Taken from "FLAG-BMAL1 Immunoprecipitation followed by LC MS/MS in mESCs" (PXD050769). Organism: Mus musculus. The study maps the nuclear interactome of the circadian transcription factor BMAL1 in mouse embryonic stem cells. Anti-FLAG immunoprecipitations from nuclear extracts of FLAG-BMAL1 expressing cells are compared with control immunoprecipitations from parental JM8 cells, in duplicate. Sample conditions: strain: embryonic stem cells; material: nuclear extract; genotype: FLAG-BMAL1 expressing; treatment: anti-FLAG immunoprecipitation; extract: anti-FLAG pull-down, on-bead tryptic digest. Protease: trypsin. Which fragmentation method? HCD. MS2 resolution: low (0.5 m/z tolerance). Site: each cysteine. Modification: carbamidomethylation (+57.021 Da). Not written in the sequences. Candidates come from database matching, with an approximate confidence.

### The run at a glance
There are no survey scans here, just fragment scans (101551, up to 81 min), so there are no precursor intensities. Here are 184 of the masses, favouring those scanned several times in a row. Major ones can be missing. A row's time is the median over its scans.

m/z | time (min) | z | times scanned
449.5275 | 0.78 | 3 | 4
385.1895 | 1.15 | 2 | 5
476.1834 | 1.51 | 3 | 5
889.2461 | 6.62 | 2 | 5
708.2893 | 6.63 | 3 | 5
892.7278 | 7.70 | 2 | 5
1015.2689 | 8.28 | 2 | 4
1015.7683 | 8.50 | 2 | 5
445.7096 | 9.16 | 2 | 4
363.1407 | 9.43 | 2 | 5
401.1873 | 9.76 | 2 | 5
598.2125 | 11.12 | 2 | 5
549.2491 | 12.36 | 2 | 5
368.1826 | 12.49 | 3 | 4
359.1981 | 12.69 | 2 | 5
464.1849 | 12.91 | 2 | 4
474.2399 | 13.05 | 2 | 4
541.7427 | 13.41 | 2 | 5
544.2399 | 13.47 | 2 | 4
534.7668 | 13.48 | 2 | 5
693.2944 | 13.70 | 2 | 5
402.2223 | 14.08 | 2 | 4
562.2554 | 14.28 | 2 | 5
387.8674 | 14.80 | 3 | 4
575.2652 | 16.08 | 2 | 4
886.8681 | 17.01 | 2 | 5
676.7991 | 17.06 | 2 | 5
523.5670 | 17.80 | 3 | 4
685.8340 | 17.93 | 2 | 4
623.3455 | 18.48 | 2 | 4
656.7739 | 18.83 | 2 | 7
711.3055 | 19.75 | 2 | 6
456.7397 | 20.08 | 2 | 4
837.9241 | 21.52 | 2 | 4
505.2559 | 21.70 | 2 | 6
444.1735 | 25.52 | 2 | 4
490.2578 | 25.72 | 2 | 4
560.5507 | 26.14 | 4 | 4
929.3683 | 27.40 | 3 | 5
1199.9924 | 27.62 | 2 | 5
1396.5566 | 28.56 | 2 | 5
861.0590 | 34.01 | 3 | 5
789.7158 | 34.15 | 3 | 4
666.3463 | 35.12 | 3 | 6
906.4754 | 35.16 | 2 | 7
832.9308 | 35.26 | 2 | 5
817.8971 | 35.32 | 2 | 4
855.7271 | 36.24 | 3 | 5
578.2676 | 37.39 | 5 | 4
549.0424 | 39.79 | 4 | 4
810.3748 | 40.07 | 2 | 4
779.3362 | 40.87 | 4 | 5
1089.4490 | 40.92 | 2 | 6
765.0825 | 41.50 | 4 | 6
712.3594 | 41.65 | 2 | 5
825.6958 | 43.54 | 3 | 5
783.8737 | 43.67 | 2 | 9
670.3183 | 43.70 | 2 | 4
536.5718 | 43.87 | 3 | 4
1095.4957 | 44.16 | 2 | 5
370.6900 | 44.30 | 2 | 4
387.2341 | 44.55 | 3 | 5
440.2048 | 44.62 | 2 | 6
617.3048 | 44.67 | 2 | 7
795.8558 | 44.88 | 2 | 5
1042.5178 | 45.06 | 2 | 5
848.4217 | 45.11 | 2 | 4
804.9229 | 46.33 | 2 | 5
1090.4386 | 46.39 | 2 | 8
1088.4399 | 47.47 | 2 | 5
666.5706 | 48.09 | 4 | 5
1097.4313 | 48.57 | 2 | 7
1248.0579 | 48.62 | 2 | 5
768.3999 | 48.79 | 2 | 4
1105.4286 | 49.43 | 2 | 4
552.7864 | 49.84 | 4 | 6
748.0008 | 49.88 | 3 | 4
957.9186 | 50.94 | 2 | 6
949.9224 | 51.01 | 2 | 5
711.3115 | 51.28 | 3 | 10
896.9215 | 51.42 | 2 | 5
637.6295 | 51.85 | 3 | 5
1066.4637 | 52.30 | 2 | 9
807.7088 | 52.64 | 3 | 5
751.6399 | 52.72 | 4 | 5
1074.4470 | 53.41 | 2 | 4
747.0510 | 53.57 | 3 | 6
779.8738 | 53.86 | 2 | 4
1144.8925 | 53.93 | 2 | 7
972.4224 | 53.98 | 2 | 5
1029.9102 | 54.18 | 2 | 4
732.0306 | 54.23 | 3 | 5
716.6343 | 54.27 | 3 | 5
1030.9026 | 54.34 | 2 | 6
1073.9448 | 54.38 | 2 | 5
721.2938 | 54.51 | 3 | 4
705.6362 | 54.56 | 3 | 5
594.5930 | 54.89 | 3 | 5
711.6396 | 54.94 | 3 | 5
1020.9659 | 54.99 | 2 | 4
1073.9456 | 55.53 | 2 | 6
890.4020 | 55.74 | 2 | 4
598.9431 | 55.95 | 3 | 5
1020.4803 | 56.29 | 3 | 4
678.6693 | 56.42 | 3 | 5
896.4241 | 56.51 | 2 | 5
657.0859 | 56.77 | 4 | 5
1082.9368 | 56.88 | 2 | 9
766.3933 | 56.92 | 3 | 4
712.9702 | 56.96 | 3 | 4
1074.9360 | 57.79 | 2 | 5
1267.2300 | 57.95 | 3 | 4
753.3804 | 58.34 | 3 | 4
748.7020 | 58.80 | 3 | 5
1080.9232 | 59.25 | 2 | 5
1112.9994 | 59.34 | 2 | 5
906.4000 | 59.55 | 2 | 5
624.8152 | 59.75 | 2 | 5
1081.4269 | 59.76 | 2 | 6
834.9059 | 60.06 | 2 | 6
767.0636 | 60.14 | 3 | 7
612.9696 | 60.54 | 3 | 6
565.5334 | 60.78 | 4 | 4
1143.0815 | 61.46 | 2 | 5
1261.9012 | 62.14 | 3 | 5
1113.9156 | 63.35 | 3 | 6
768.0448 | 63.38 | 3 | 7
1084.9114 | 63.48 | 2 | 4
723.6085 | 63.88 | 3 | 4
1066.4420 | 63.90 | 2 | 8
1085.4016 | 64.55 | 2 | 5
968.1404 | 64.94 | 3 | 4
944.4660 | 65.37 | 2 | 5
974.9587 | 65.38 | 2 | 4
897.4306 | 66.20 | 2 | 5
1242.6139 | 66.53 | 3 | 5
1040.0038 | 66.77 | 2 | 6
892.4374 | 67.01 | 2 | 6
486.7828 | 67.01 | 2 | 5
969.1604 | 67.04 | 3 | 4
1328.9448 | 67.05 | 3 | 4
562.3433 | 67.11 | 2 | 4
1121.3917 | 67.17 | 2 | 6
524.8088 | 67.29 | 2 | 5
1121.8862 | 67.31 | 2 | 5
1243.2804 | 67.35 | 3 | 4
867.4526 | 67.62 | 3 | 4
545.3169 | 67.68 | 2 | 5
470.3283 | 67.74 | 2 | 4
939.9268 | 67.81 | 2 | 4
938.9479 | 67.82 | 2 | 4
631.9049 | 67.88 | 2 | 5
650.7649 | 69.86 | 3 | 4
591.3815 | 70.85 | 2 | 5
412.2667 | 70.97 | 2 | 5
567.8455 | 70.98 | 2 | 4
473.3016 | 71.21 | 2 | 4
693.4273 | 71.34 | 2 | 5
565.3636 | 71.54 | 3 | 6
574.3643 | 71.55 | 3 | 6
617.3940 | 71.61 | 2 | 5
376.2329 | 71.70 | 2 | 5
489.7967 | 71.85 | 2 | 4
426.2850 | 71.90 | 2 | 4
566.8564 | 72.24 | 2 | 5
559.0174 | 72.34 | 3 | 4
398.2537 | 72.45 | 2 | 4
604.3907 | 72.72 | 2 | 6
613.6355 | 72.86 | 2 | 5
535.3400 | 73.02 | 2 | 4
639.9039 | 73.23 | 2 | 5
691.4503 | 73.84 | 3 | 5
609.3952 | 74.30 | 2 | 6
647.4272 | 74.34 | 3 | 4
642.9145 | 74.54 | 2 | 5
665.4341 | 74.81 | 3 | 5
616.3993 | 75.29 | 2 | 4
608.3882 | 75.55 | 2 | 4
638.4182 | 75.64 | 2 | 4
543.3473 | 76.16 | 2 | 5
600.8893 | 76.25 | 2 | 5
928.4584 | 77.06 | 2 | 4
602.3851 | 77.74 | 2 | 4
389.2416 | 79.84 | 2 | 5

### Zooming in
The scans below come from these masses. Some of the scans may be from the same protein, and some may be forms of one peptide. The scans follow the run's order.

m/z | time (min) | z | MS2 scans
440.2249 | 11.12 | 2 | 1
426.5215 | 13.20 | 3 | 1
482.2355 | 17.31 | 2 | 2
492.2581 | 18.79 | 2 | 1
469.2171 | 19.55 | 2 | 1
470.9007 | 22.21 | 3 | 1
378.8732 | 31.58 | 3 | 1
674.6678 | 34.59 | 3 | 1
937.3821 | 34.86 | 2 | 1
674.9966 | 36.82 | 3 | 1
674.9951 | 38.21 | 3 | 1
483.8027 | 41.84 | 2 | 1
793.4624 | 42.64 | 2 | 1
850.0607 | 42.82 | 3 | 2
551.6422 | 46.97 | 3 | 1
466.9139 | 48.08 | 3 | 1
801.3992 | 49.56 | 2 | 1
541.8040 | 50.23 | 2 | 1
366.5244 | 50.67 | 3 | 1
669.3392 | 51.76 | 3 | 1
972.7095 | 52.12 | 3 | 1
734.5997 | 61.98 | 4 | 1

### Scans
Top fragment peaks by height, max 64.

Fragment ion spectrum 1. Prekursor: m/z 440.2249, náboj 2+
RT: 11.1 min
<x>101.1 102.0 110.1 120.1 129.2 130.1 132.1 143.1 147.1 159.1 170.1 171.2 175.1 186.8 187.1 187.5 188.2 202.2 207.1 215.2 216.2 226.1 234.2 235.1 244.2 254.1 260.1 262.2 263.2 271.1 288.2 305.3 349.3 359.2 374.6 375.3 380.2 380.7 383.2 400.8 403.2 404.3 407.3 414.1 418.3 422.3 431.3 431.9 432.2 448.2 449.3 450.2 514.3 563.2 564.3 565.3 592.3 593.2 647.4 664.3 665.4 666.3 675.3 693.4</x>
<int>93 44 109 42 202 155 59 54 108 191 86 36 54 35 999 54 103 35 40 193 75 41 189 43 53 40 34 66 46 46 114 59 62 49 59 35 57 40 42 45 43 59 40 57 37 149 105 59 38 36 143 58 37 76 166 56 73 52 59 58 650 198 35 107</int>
Explained peaks:
y1: 147.1
y2: 234.2
y3: 305.3
y5: 449.3
y6: 564.3
y7: 665.4
b2: 215.2
y1-H2O: 129.2
y4-NH3: 375.3
y7-H2O: 647.4
a2: 187.1
a3 or y3-NH3: 288.2
y5 13C: 450.2
y6 13C: 565.3
y7 13C: 666.3
Interpretation: TLTDGSASK
Confidence: 99%
Alternatives: none in contention

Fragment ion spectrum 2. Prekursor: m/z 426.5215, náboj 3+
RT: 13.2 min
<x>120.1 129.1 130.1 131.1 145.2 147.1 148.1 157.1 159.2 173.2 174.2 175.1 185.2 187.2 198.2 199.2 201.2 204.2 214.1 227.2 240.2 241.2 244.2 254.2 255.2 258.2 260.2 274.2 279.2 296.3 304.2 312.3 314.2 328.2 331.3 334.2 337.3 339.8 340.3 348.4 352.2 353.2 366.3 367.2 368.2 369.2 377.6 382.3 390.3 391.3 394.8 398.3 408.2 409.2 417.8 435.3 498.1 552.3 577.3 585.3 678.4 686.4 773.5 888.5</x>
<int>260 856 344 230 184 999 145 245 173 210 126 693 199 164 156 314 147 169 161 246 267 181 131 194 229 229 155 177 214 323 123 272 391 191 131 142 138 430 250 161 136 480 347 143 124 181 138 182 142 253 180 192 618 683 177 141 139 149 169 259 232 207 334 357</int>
Explained peaks:
y2: 312.3
y4: 585.3
y5: 686.4
y6: 773.5
y7: 888.5
b3-H2O: 214.1
b6-H2O++: 244.2
a2: 147.1
a3: 204.2
b2-H2O or y1-H2O: 157.1
b2 or y1: 175.1
y10++ or b11++: 552.3
imm(W): 159.2
Interpretation: SSGSADSTSWHR
Confidence: 99%
Alternatives: none in contention

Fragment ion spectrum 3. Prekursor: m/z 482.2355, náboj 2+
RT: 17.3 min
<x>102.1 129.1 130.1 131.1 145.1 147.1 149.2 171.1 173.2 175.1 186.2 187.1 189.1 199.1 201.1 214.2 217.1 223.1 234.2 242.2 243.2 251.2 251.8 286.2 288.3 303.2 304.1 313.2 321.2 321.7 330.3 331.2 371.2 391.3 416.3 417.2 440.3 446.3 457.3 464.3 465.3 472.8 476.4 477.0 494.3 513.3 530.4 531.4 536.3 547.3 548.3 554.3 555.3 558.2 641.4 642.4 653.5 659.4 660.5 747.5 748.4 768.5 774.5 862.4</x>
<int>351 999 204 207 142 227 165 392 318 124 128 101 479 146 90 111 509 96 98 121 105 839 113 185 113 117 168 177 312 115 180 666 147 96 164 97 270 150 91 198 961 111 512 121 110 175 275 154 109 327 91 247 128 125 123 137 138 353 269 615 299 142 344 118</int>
Explained peaks:
y1: 147.1
y2: 234.2
y3: 331.2
y4: 446.3
y5: 547.3
y6: 660.5
y7: 747.5
y8: 862.4
b2: 217.1
b3: 304.1
y1-H2O: 129.1
y3-H2O: 313.2
y6-H2O: 642.4
b2-H2O: 199.1
b3-H2O: 286.2
a2: 189.1
y5 13C: 548.3
y7 13C: 748.4
Interpretation: TDSLTDPSK
Confidence: 99%
Alternatives: none in contention

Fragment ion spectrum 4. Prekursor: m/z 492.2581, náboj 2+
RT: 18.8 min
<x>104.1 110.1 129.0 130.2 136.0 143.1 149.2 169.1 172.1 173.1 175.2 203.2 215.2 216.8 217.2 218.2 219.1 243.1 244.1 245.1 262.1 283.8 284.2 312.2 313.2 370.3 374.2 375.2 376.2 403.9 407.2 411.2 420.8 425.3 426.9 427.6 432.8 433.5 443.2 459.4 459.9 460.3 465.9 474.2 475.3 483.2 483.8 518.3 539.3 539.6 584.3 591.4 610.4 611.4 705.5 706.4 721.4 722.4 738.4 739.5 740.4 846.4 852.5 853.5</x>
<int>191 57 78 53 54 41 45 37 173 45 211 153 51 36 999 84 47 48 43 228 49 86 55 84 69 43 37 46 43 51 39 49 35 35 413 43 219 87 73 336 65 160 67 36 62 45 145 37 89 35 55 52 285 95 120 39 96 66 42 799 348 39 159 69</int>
Explained peaks:
y1: 175.2
y2: 312.2
y3: 425.3
y4: 539.3
y5: 610.4
y6: 739.5
y6++: 370.3
y7: 852.5
y7++: 426.9
b2: 245.1
b3: 374.2
y3-H2O: 407.2
y6-H2O: 721.4
a2: 217.2
imm(H): 110.1
y5 13C: 611.4
y6 13C: 740.4
y7 13C: 853.5
Interpretation: MIEANIHR
Confidence: 99%
Alternatives: none in contention

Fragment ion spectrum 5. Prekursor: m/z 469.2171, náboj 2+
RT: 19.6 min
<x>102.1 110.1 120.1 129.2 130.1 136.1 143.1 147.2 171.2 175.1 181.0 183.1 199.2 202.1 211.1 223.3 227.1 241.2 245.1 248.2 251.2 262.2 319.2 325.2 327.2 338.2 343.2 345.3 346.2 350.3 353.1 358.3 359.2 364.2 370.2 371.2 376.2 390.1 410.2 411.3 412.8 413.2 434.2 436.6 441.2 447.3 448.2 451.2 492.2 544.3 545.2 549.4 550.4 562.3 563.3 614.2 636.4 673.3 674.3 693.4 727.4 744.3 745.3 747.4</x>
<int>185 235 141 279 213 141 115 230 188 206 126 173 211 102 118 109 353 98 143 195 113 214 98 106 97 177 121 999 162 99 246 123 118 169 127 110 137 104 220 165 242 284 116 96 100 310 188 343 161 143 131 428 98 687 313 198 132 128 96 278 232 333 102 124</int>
Explained peaks:
y1: 147.2
y2: 248.2
y3: 345.3
y4: 492.2
y5: 549.4
y6: 636.4
y7: 693.4
b2: 245.1
y1-H2O: 129.2
b2-H2O: 227.1
a1: 102.1
imm(F): 120.1
y5 13C: 550.4
Interpretation: EDGSGFPTK
Confidence: 99%
Alternatives: none in contention

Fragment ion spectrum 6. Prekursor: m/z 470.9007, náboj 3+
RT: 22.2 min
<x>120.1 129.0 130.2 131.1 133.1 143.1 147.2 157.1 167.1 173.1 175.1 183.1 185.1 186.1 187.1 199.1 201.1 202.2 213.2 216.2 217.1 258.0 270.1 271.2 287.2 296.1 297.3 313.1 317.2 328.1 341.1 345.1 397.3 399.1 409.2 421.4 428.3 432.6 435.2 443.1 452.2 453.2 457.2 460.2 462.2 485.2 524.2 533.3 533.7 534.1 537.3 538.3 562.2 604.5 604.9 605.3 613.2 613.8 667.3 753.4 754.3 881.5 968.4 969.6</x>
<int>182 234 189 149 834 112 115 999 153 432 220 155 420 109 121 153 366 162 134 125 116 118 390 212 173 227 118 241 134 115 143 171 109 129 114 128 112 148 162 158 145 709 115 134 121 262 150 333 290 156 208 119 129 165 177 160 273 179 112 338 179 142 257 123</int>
Explained peaks:
y1: 175.1
y4: 537.3
y6: 753.4
y7: 881.5
y8: 968.4
y9++: 533.3
y10++: 613.2
b2: 185.1
b3: 345.1
b3++: 173.1
b2-H2O: 167.1
b8-H2O++: 428.3
a2 or y1-H2O: 157.1
imm(F): 120.1
y6 13C: 754.3
y8 13C: 969.6
Interpretation: ALCPSQSEFSKR isolated at M+1
Confidence: 99%
Alternatives: none in contention

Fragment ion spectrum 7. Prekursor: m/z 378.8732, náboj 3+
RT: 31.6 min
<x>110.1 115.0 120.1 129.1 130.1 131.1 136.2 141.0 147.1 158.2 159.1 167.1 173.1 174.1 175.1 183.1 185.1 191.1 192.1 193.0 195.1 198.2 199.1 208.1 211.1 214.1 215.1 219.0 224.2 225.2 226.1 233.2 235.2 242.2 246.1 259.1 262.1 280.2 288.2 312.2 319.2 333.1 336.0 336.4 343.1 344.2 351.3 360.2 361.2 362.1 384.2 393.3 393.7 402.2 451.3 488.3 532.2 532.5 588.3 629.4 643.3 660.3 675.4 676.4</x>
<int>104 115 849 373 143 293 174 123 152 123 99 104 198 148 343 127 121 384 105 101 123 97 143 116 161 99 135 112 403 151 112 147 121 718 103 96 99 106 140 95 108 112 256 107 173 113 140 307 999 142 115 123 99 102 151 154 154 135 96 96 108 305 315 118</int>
Explained peaks:
y1: 175.1
y2: 288.2
y3: 451.3
y4: 588.3
y5: 675.4
y6++: 402.2
y8++: 532.2
b2: 219.0
a2: 191.1
imm(H): 110.1
imm(F): 120.1
imm(Y): 136.2
y5 13C: 676.4
Interpretation: AFLQSHYLR
Confidence: 99%
Alternatives: none in contention

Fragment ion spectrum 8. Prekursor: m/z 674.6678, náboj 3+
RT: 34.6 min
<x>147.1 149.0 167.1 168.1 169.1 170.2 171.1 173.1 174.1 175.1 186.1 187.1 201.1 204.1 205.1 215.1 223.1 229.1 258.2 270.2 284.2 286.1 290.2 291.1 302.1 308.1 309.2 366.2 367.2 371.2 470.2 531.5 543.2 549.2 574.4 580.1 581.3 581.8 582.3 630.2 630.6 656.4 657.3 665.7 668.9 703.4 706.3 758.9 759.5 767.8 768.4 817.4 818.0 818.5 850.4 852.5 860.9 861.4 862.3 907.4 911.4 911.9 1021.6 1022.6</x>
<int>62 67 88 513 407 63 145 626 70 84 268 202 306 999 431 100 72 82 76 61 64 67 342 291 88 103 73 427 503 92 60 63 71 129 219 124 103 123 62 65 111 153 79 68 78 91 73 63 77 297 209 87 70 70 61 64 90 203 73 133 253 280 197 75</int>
Explained peaks:
y1: 175.1
y5: 574.4
y6: 703.4
y7: 850.4
y8: 907.4
y9: 1021.6
y10++: 580.1
y11++: 630.6
y14++: 767.8
y15++: 817.4
y16++: 861.4
y17++: 911.9
b2: 201.1
b3: 302.1
y2-NH3: 286.1
y14-H2O++: 758.9
b3-H2O: 284.2
b4-H2O: 371.2
b5-H2O: 470.2
a2: 173.1
parent-H2O+++: 668.9
y9 13C: 1022.6
Interpretation: SLTSVSTSTHNGFEGTIQR
Confidence: 99%
Alternatives: none in contention

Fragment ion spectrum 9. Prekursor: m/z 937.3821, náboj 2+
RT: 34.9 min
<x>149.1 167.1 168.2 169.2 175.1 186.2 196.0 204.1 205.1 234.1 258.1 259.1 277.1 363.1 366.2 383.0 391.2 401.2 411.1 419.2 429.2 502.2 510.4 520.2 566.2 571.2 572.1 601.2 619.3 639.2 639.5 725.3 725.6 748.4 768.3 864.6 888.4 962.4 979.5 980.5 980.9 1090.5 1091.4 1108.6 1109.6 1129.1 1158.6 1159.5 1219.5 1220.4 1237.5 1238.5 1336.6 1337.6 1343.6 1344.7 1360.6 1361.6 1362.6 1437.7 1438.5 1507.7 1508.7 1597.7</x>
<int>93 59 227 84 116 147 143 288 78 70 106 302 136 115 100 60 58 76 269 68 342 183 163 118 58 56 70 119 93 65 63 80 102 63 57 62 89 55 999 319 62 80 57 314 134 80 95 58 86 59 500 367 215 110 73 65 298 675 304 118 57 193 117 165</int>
Explained peaks:
y1: 175.1
y3: 363.1
y4: 510.4
y5: 639.5
y6: 768.3
y8: 979.5
y9: 1108.6
y10: 1237.5
y11: 1336.6
y12: 1437.7
y13: 1597.7
b2: 277.1
y8-NH3: 962.4
y9-H2O: 1090.5
y10-H2O: 1219.5
b2-H2O: 259.1
b3-H2O: 419.2
b4-H2O: 520.2
b5-H2O: 619.3
b6-H2O: 748.4
y8 13C: 980.5
y9-H2O 13C: 1091.4
y9 13C: 1109.6
y10-H2O 13C: 1220.4
y10 13C: 1238.5
y11 13C: 1337.6
y12 13C: 1438.5
Interpretation: EM(ox)CTVEEPNEEFTSR
Confidence: 99%
Alternatives: none in contention

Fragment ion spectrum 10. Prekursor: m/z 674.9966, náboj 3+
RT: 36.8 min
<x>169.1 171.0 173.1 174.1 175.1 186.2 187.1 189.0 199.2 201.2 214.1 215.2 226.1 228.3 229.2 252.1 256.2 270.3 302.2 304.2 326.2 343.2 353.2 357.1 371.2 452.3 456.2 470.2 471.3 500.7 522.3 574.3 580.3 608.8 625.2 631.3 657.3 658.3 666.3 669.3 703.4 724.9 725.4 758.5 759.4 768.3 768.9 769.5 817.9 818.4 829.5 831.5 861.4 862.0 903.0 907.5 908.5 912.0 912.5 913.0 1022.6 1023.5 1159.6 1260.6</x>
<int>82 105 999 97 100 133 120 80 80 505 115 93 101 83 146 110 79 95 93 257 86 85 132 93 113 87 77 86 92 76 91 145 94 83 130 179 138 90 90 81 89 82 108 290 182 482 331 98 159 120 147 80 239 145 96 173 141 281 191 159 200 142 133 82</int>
Against scan 8, this peptide measures about 0.99 Da heavier. The peaks in common include scan 8's b2, b3, y1, y5, y6, y8, y10++ and y17++.
Explained peaks:
y1: 175.1
y5: 574.3
y6: 703.4
y8: 907.5
y9: 1022.6
y10: 1159.6
y10++: 580.3
y11: 1260.6
y13++: 724.9
y14++: 768.3
y15++: 817.9
y17++: 912.0
b2: 201.2
b3: 302.2
b4-H2O: 371.2
a2: 173.1
parent-H2O+++: 669.3
y9 13C: 1023.5
Interpretation: SLTSVSTSTHN(deam)GFEGTIQR
Confidence: 95%
Alternatives: none in contention

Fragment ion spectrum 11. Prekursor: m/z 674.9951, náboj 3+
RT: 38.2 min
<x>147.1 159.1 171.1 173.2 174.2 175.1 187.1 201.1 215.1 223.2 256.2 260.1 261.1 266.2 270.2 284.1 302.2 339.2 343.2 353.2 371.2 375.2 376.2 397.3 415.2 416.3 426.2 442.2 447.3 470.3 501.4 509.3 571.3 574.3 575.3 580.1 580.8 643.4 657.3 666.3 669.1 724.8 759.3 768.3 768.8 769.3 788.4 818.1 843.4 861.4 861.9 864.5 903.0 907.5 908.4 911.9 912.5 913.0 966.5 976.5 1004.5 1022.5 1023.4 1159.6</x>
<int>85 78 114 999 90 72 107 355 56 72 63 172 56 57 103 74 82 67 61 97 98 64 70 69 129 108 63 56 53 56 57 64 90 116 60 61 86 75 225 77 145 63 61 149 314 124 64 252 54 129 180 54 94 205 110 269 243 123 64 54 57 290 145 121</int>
Same precursor as scan 10. Shared peaks include that scan's y5, y8, y9, y10, y13++, y14++, y15++ and y17++.
Explained peaks:
y3: 416.3
y5: 574.3
y8: 907.5
y9: 1022.5
y10: 1159.6
y13++: 724.8
y14++: 768.8
y15++: 818.1
y17++: 911.9
b2: 201.1
b3: 302.2
b9: 864.5
b10++: 501.4
y9-H2O: 1004.5
y10-H2O++: 571.3
y17-H2O++: 903.0
b3-H2O: 284.1
b4-H2O: 371.2
b5-H2O: 470.3
a2: 173.2
y16++ or b17++: 861.4
parent-H2O+++: 669.1
y8 13C: 908.4
y9 13C: 1023.4
Interpretation: SLTSVSTSTHN(deam)GFEGTIQR
Confidence: 95%
Alternatives: none in contention

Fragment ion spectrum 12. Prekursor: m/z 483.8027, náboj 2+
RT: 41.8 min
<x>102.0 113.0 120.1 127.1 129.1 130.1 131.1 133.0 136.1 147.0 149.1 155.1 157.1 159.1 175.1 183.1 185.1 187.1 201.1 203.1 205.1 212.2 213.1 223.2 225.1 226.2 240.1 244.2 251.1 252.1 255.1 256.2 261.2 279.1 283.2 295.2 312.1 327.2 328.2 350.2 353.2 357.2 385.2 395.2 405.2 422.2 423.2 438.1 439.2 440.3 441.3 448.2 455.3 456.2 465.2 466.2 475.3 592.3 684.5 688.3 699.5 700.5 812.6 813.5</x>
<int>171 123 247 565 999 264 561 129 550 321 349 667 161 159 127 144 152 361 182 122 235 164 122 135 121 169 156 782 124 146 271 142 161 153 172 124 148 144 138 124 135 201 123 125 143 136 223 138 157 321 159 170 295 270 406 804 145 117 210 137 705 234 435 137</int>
Explained peaks:
y1: 147.0
y2: 244.2
y3: 357.2
y6: 684.5
y8: 812.6
y9++: 455.3
b2: 155.1
b3: 212.2
b4: 283.2
y1-H2O: 129.1
y2-H2O: 226.2
a2: 127.1
a4: 255.1
y8 13C: 813.5
Interpretation: GPGATLILPK
Confidence: 99%
Alternatives: none in contention

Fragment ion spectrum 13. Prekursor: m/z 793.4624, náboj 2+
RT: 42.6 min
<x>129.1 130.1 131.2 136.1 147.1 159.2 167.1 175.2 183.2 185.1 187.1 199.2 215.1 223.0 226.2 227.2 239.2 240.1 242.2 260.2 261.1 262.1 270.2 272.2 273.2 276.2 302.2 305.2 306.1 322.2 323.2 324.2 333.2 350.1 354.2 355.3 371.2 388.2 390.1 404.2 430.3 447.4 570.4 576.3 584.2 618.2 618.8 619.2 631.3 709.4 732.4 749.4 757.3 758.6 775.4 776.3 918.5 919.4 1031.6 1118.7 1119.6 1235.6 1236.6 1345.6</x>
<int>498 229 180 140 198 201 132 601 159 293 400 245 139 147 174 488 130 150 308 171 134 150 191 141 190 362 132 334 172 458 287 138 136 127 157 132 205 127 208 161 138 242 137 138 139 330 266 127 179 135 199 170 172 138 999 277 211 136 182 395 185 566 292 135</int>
Explained peaks:
y1: 147.1
y3: 404.2
y5: 631.3
y6: 732.4
y8: 918.5
y9: 1031.6
y10: 1118.7
b2: 227.2
y1-H2O: 129.1
b3-H2O: 322.2
a2: 199.2
y8 13C: 919.4
y10 13C: 1119.6
Interpretation: LLLQSIGETNIEKK
Confidence: 90%
Alternatives: none in contention

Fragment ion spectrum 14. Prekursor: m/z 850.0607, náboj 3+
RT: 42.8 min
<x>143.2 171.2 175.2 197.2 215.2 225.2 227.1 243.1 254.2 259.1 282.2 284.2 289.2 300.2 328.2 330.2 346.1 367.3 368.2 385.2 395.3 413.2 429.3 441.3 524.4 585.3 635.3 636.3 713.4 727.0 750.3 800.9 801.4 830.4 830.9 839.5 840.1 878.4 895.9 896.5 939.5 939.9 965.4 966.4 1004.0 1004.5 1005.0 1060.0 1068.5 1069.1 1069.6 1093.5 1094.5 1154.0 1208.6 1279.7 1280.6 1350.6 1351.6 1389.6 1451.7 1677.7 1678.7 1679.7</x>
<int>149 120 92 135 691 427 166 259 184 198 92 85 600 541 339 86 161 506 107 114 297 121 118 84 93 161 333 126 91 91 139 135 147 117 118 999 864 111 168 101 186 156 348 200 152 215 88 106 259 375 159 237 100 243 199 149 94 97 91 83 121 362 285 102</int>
Explained peaks:
y1: 175.2
y2: 289.2
y6: 635.3
y7: 750.3
y8: 878.4
y9: 965.4
y10: 1093.5
y11: 1208.6
y12: 1279.7
y13: 1350.6
y14: 1451.7
y16: 1677.7
y16++: 839.5
y17++: 895.9
y18++: 939.5
y19++: 1004.0
y20++: 1068.5
y22++: 1154.0
b2: 243.1
b3: 300.2
b4: 413.2
y16-H2O++: 830.4
b2-H2O: 225.2
b3-H2O: 282.2
b4-H2O: 395.3
b5-H2O: 524.4
a2: 215.2
a4: 385.2
y6 13C: 636.3
y9 13C: 966.4
y10 13C: 1094.5
y12 13C: 1280.6
y13 13C: 1351.6
y16 13C: 1678.7
Interpretation: ELGIEESLPETAADKSQDSGSDNR
Confidence: 99%
Alternatives: none in contention

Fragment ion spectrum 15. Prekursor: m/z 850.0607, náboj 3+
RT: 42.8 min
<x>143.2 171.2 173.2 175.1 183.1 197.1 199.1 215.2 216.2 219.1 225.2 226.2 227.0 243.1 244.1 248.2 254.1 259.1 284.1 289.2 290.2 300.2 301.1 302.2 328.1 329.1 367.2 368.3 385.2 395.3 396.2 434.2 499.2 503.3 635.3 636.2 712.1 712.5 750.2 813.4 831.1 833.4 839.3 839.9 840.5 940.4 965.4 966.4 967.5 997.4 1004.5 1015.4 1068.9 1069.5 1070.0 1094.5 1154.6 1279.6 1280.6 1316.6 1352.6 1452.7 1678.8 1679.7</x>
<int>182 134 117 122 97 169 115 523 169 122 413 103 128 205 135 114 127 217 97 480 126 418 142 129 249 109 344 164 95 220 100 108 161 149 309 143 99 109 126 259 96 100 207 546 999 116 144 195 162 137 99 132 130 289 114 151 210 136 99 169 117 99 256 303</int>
Same precursor as scan 14 and at about the same time. Recurring here: that scan's y1, y2, y6, y7, y9, y12, y16++ and y20++.
Explained peaks:
y1: 175.1
y2: 289.2
y6: 635.3
y7: 750.2
y9: 965.4
y12: 1279.6
y16++: 839.3
y20++: 1068.9
b2: 243.1
b3: 300.2
b2-H2O: 225.2
b4-H2O: 395.3
a2: 215.2
a4: 385.2
a10: 1069.5
y6 13C: 636.2
y12 13C: 1280.6
Interpretation: ELGIEESLPETAADKSQDSGSDNR
Confidence: 90%
Alternatives: none in contention

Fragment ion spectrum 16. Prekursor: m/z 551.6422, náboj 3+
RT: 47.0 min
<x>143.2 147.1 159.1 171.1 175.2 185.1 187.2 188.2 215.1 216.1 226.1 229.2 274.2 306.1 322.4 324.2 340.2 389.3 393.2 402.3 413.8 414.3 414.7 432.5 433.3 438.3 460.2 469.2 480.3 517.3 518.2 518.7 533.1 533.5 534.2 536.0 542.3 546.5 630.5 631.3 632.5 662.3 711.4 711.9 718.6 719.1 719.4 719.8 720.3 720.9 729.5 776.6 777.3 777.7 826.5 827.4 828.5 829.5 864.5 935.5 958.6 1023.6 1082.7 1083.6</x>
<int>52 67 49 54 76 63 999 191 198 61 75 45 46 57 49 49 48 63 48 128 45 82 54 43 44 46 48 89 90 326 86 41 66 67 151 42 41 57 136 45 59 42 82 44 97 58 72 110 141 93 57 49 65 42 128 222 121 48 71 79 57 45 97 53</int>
Explained peaks:
y1: 175.2
y2: 274.2
y3: 402.3
y4: 517.3
y5: 630.5
y6++: 389.3
y7: 864.5
y8: 935.5
y9: 1082.7
y12++: 720.3
y12+++: 480.3
y13++: 776.6
b2: 215.1
b9: 1023.6
a2: 187.2
y12-NH3++ or y12-H2O++: 711.4
y4 13C: 518.2
y5 13C: 631.3
y9 13C: 1083.6
Interpretation: TLNNKFASFIDKVR
Confidence: 99%
Alternatives: none in contention

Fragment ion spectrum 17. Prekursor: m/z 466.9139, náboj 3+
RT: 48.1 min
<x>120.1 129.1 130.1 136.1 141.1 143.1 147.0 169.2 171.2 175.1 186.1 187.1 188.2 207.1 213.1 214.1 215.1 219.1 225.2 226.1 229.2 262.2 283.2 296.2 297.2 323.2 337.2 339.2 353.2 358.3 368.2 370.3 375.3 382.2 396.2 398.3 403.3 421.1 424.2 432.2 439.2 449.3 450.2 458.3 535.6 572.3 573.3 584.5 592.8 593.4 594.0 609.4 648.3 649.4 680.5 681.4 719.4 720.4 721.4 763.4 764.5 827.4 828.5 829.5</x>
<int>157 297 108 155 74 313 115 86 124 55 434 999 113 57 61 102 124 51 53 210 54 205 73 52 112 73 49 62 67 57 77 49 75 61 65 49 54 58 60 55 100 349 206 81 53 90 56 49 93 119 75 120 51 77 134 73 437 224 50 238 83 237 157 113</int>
Relative to scan 16, the neutral mass is about 254.18 Da lighter. Recurring here: scan 16's b2. Moved by the same mass, divided by the ion's charge: that scan's y12++ to 592.8 (y10++ here), y13++ to 649.4 (y11++ here).
Explained peaks:
y1: 147.0
y2: 262.2
y3: 375.3
y5: 609.4
y6: 680.5
y7: 827.4
y10++: 592.8
y11++: 649.4
b2: 215.1
b5: 572.3
b6: 719.4
b8++: 439.2
y1-H2O: 129.1
y3-NH3: 358.3
a2: 187.1
imm(F): 120.1
y6 13C: 681.4
b6 13C: 720.4
y7 13C: 828.5
Interpretation: TLNN(deam)KFASFIDK
Confidence: 60%
Alternatives: TLN(deam)NKFASFIDK, probability 40%
The peaks do not settle the modification site.

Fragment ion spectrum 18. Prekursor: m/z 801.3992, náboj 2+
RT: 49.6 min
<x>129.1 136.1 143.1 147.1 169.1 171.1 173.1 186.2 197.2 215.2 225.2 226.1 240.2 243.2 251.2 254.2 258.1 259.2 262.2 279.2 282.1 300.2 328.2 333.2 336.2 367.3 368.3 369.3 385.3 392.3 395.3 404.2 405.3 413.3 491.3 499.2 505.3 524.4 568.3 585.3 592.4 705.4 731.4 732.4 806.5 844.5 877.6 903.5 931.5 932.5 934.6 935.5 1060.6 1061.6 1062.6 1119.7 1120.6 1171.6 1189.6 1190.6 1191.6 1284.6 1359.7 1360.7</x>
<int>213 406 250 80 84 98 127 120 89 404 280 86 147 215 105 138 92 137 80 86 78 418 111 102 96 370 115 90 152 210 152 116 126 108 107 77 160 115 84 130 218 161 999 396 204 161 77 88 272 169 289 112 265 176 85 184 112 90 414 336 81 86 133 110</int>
Compared with scan 14, this peptide measures about 946.38 Da lighter. Shared peaks include scan 14's b2, b3 and b4. Moved by the same mass: that scan's y10 to 147.1 (y1 here), y11 to 262.2 (y2 here), y12 to 333.2 (y3 here), y13 to 404.2 (y4 here), y14 to 505.3 (y5 here).
Explained peaks:
y1: 147.1
y2: 262.2
y3: 333.2
y4: 404.2
y5: 505.3
y7: 731.4
y8: 844.5
y9: 931.5
y10: 1060.6
y11: 1189.6
y13: 1359.7
b2: 243.2
b3: 300.2
b4: 413.3
y1-H2O: 129.1
y11-H2O: 1171.6
b2-H2O: 225.2
b3-H2O: 282.1
b4-H2O: 395.3
b5-H2O: 524.4
a2: 215.2
a4: 385.3
y7 13C: 732.4
y9 13C: 932.5
y10 13C: 1061.6
y11 13C: 1190.6
y13 13C: 1360.7
Interpretation: ELGIEESLPETAADK
Confidence: 99%
Alternatives: none in contention

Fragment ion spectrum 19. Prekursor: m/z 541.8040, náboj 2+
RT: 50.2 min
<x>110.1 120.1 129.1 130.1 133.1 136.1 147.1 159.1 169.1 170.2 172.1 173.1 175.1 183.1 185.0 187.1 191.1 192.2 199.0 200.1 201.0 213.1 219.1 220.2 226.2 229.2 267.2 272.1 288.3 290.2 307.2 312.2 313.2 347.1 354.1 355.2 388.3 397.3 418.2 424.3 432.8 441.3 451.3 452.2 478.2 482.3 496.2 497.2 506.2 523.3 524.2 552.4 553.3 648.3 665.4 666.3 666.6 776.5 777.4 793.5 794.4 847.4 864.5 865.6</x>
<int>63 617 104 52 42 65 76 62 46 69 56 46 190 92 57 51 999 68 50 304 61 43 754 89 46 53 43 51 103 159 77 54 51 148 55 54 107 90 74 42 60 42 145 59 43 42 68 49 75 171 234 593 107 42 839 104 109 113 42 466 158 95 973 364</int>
Explained peaks:
y1: 175.1
y2: 288.3
y3: 451.3
y4: 552.4
y5: 665.4
y6: 793.5
y6++: 397.3
y7: 864.5
y7++: 432.8
b2: 219.1
b3: 290.2
b4: 418.2
y5-NH3: 648.3
y6-NH3: 776.5
y6-H2O++: 388.3
y7-NH3: 847.4
b3-H2O: 272.1
a2: 191.1
imm(F): 120.1
imm(Y): 136.1
y3 13C: 452.2
y4 13C: 553.3
y5 13C: 666.3
y6 13C: 794.4
y7 13C: 865.6
Interpretation: AFAQLTYLR
Confidence: 99%
Alternatives: none in contention

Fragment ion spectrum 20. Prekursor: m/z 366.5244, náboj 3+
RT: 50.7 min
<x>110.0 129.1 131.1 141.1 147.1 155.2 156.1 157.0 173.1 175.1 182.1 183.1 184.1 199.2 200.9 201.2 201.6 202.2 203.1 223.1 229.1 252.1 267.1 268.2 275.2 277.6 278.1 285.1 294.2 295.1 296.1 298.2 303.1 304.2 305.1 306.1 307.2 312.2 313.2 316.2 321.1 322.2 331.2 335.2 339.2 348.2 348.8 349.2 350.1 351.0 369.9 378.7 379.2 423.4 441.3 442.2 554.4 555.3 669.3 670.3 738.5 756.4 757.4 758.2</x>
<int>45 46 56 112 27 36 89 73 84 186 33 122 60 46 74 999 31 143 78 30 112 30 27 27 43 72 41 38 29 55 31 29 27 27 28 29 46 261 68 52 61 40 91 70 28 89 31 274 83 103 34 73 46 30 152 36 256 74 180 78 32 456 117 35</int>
Explained peaks:
y1: 175.1
y2: 312.2
y3: 441.3
y4: 554.4
y5: 669.3
y5++: 335.2
y6: 756.4
y6++: 378.7
b2: 229.1
y2-H2O: 294.2
y2-NH3: 295.1
a2: 201.2
imm(H): 110.0
y3 13C: 442.2
y4 13C: 555.3
y5 13C: 670.3
y6 13C: 757.4
Interpretation: DLISDLEHR
Confidence: 99%
Alternatives: none in contention

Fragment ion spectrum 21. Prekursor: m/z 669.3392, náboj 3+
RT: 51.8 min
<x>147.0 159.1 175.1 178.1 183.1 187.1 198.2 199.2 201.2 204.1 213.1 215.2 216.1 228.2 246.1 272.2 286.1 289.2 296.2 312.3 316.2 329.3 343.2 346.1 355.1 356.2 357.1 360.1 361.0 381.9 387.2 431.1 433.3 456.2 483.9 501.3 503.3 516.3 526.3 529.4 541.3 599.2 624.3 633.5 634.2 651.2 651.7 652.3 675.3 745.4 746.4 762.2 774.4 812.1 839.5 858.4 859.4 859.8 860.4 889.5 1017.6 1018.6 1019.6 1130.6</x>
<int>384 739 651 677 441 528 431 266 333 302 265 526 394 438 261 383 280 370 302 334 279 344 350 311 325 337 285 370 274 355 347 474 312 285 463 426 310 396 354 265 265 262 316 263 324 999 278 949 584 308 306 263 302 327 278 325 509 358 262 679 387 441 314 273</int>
Explained peaks:
y1: 175.1
y4: 503.3
y6: 675.3
y7: 774.4
y8: 889.5
y9: 1017.6
y10: 1130.6
y16++: 859.4
b2: 289.2
b3: 346.1
b7: 762.2
y2-NH3: 286.1
Interpretation: CQGSTVELLQDVGDVTKR isolated at M+1
Confidence: 99%
Alternatives: none in contention

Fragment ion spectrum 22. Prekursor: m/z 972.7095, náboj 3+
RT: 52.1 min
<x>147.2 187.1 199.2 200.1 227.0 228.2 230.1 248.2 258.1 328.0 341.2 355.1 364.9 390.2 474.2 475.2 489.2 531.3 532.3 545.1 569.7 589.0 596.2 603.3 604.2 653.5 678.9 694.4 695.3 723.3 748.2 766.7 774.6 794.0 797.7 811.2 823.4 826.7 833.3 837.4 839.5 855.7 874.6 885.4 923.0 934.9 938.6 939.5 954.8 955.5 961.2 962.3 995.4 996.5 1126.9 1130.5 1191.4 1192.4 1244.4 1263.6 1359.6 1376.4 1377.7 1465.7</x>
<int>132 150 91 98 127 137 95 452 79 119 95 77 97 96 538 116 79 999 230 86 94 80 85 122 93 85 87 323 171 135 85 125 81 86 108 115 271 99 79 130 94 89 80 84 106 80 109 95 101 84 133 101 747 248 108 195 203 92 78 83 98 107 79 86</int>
Explained peaks:
y1: 147.2
y2: 248.2
y4: 474.2
y5: 531.3
y6: 694.4
y7: 823.4
y8: 938.6
y9: 995.4
y15++: 885.4
b2: 258.1
b3++: 187.1
b5: 545.1
y9-H2O++: 489.2
y23-H2O++: 1263.6
b3-H2O: 355.1
b11-NH3: 1130.5
b12-NH3: 1244.4
a2 or y2-H2O: 230.1
b17++ or b9: 961.2
y4 13C: 475.2
y5 13C: 532.3
y6 13C: 695.3
y9 13C: 996.5
Interpretation: KEDDGGEDDDANCNLICGDEYGPETK
Confidence: 90%
Alternatives: none in contention

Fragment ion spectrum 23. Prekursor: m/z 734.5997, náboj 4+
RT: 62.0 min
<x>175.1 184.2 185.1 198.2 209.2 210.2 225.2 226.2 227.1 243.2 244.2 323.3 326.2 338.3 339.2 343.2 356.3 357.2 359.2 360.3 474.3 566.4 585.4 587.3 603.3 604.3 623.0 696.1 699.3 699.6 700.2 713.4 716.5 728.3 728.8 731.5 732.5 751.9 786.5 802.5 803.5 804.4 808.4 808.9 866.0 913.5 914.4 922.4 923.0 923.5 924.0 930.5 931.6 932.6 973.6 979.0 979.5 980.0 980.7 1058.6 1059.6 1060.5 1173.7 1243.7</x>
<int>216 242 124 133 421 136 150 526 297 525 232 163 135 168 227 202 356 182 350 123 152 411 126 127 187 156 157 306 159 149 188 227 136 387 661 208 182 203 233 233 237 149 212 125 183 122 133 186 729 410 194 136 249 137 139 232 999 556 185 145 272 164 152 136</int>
Explained peaks: none
Interpretation: no confident match

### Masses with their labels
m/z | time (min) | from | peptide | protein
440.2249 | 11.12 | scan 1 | TLTDGSASK | Ice1
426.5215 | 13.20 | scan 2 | SSGSADSTSWHR | Ice1
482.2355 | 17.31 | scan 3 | TDSLTDPSK | Clock
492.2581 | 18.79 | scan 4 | MIEANIHR | Clock
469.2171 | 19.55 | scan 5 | EDGSGFPTK | Rrp1b
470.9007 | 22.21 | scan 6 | ALCPSQSEFSKR isolated at M+1 | Ice1
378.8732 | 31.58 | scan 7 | AFLQSHYLR | Zfp976
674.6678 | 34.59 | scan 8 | SLTSVSTSTHNGFEGTIQR | Clock
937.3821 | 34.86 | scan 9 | EM(ox)CTVEEPNEEFTSR | Clock
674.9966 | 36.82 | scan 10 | SLTSVSTSTHN(deam)GFEGTIQR | Clock
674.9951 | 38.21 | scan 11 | SLTSVSTSTHN(deam)GFEGTIQR | Clock
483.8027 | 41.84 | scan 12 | GPGATLILPK | Ice1
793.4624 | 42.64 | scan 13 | LLLQSIGETNIEKK | Zcchc10
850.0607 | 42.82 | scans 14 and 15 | ELGIEESLPETAADKSQDSGSDNR | Clock
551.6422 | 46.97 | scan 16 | TLNNKFASFIDKVR | KRT2 of Homo sapiens (or a close relative), a contaminant
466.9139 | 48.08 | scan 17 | TLNN(deam)KFASFIDK (site uncertain) | KRT2 of Homo sapiens (or a close relative), a contaminant
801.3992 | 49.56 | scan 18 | ELGIEESLPETAADK | Clock
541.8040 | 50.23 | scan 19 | AFAQLTYLR | Zfp976
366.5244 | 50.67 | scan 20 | DLISDLEHR | Trim6
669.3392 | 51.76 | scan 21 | CQGSTVELLQDVGDVTKR isolated at M+1 | Trim6
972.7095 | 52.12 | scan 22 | KEDDGGEDDDANCNLICGDEYGPETK | Dhx9
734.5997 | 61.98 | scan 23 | unknown | -

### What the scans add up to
- Scans 1, 2, 6 and 12: 4 peptides of Little elongation complex subunit 1 (Ice1, E9Q286). These scans cover residues 545-565, 727-736 and 753-764 of its 2241 residues.
- Scans 3, 4, 8, 9, 10, 11, 14, 15 and 18: 6 peptides of Circadian locomoter output cycles protein kaput (Clock, O08785). These scans cover residues 221-239, 265-279, 388-411, 536-543 and 843-851 of its 855 residues.
- Scans 7 and 19: 2 peptides of Zinc finger protein 976 (Zfp976, E9Q981). These scans cover residues 363-371 and 475-483 of its 636 residues.
- Scans 16 and 17: 2 peptides of Keratin, type II cytoskeletal 2 epidermal (KRT2, P35908, Homo sapiens), a common contaminant. These scans cover residues 184-197 of its 639 residues. Each could also come from a close relative.
- Scans 20 and 21: 2 peptides of Tripartite motif-containing protein 6 (Trim6, Q8BGE7). These scans cover residues 232-258 of its 488 residues.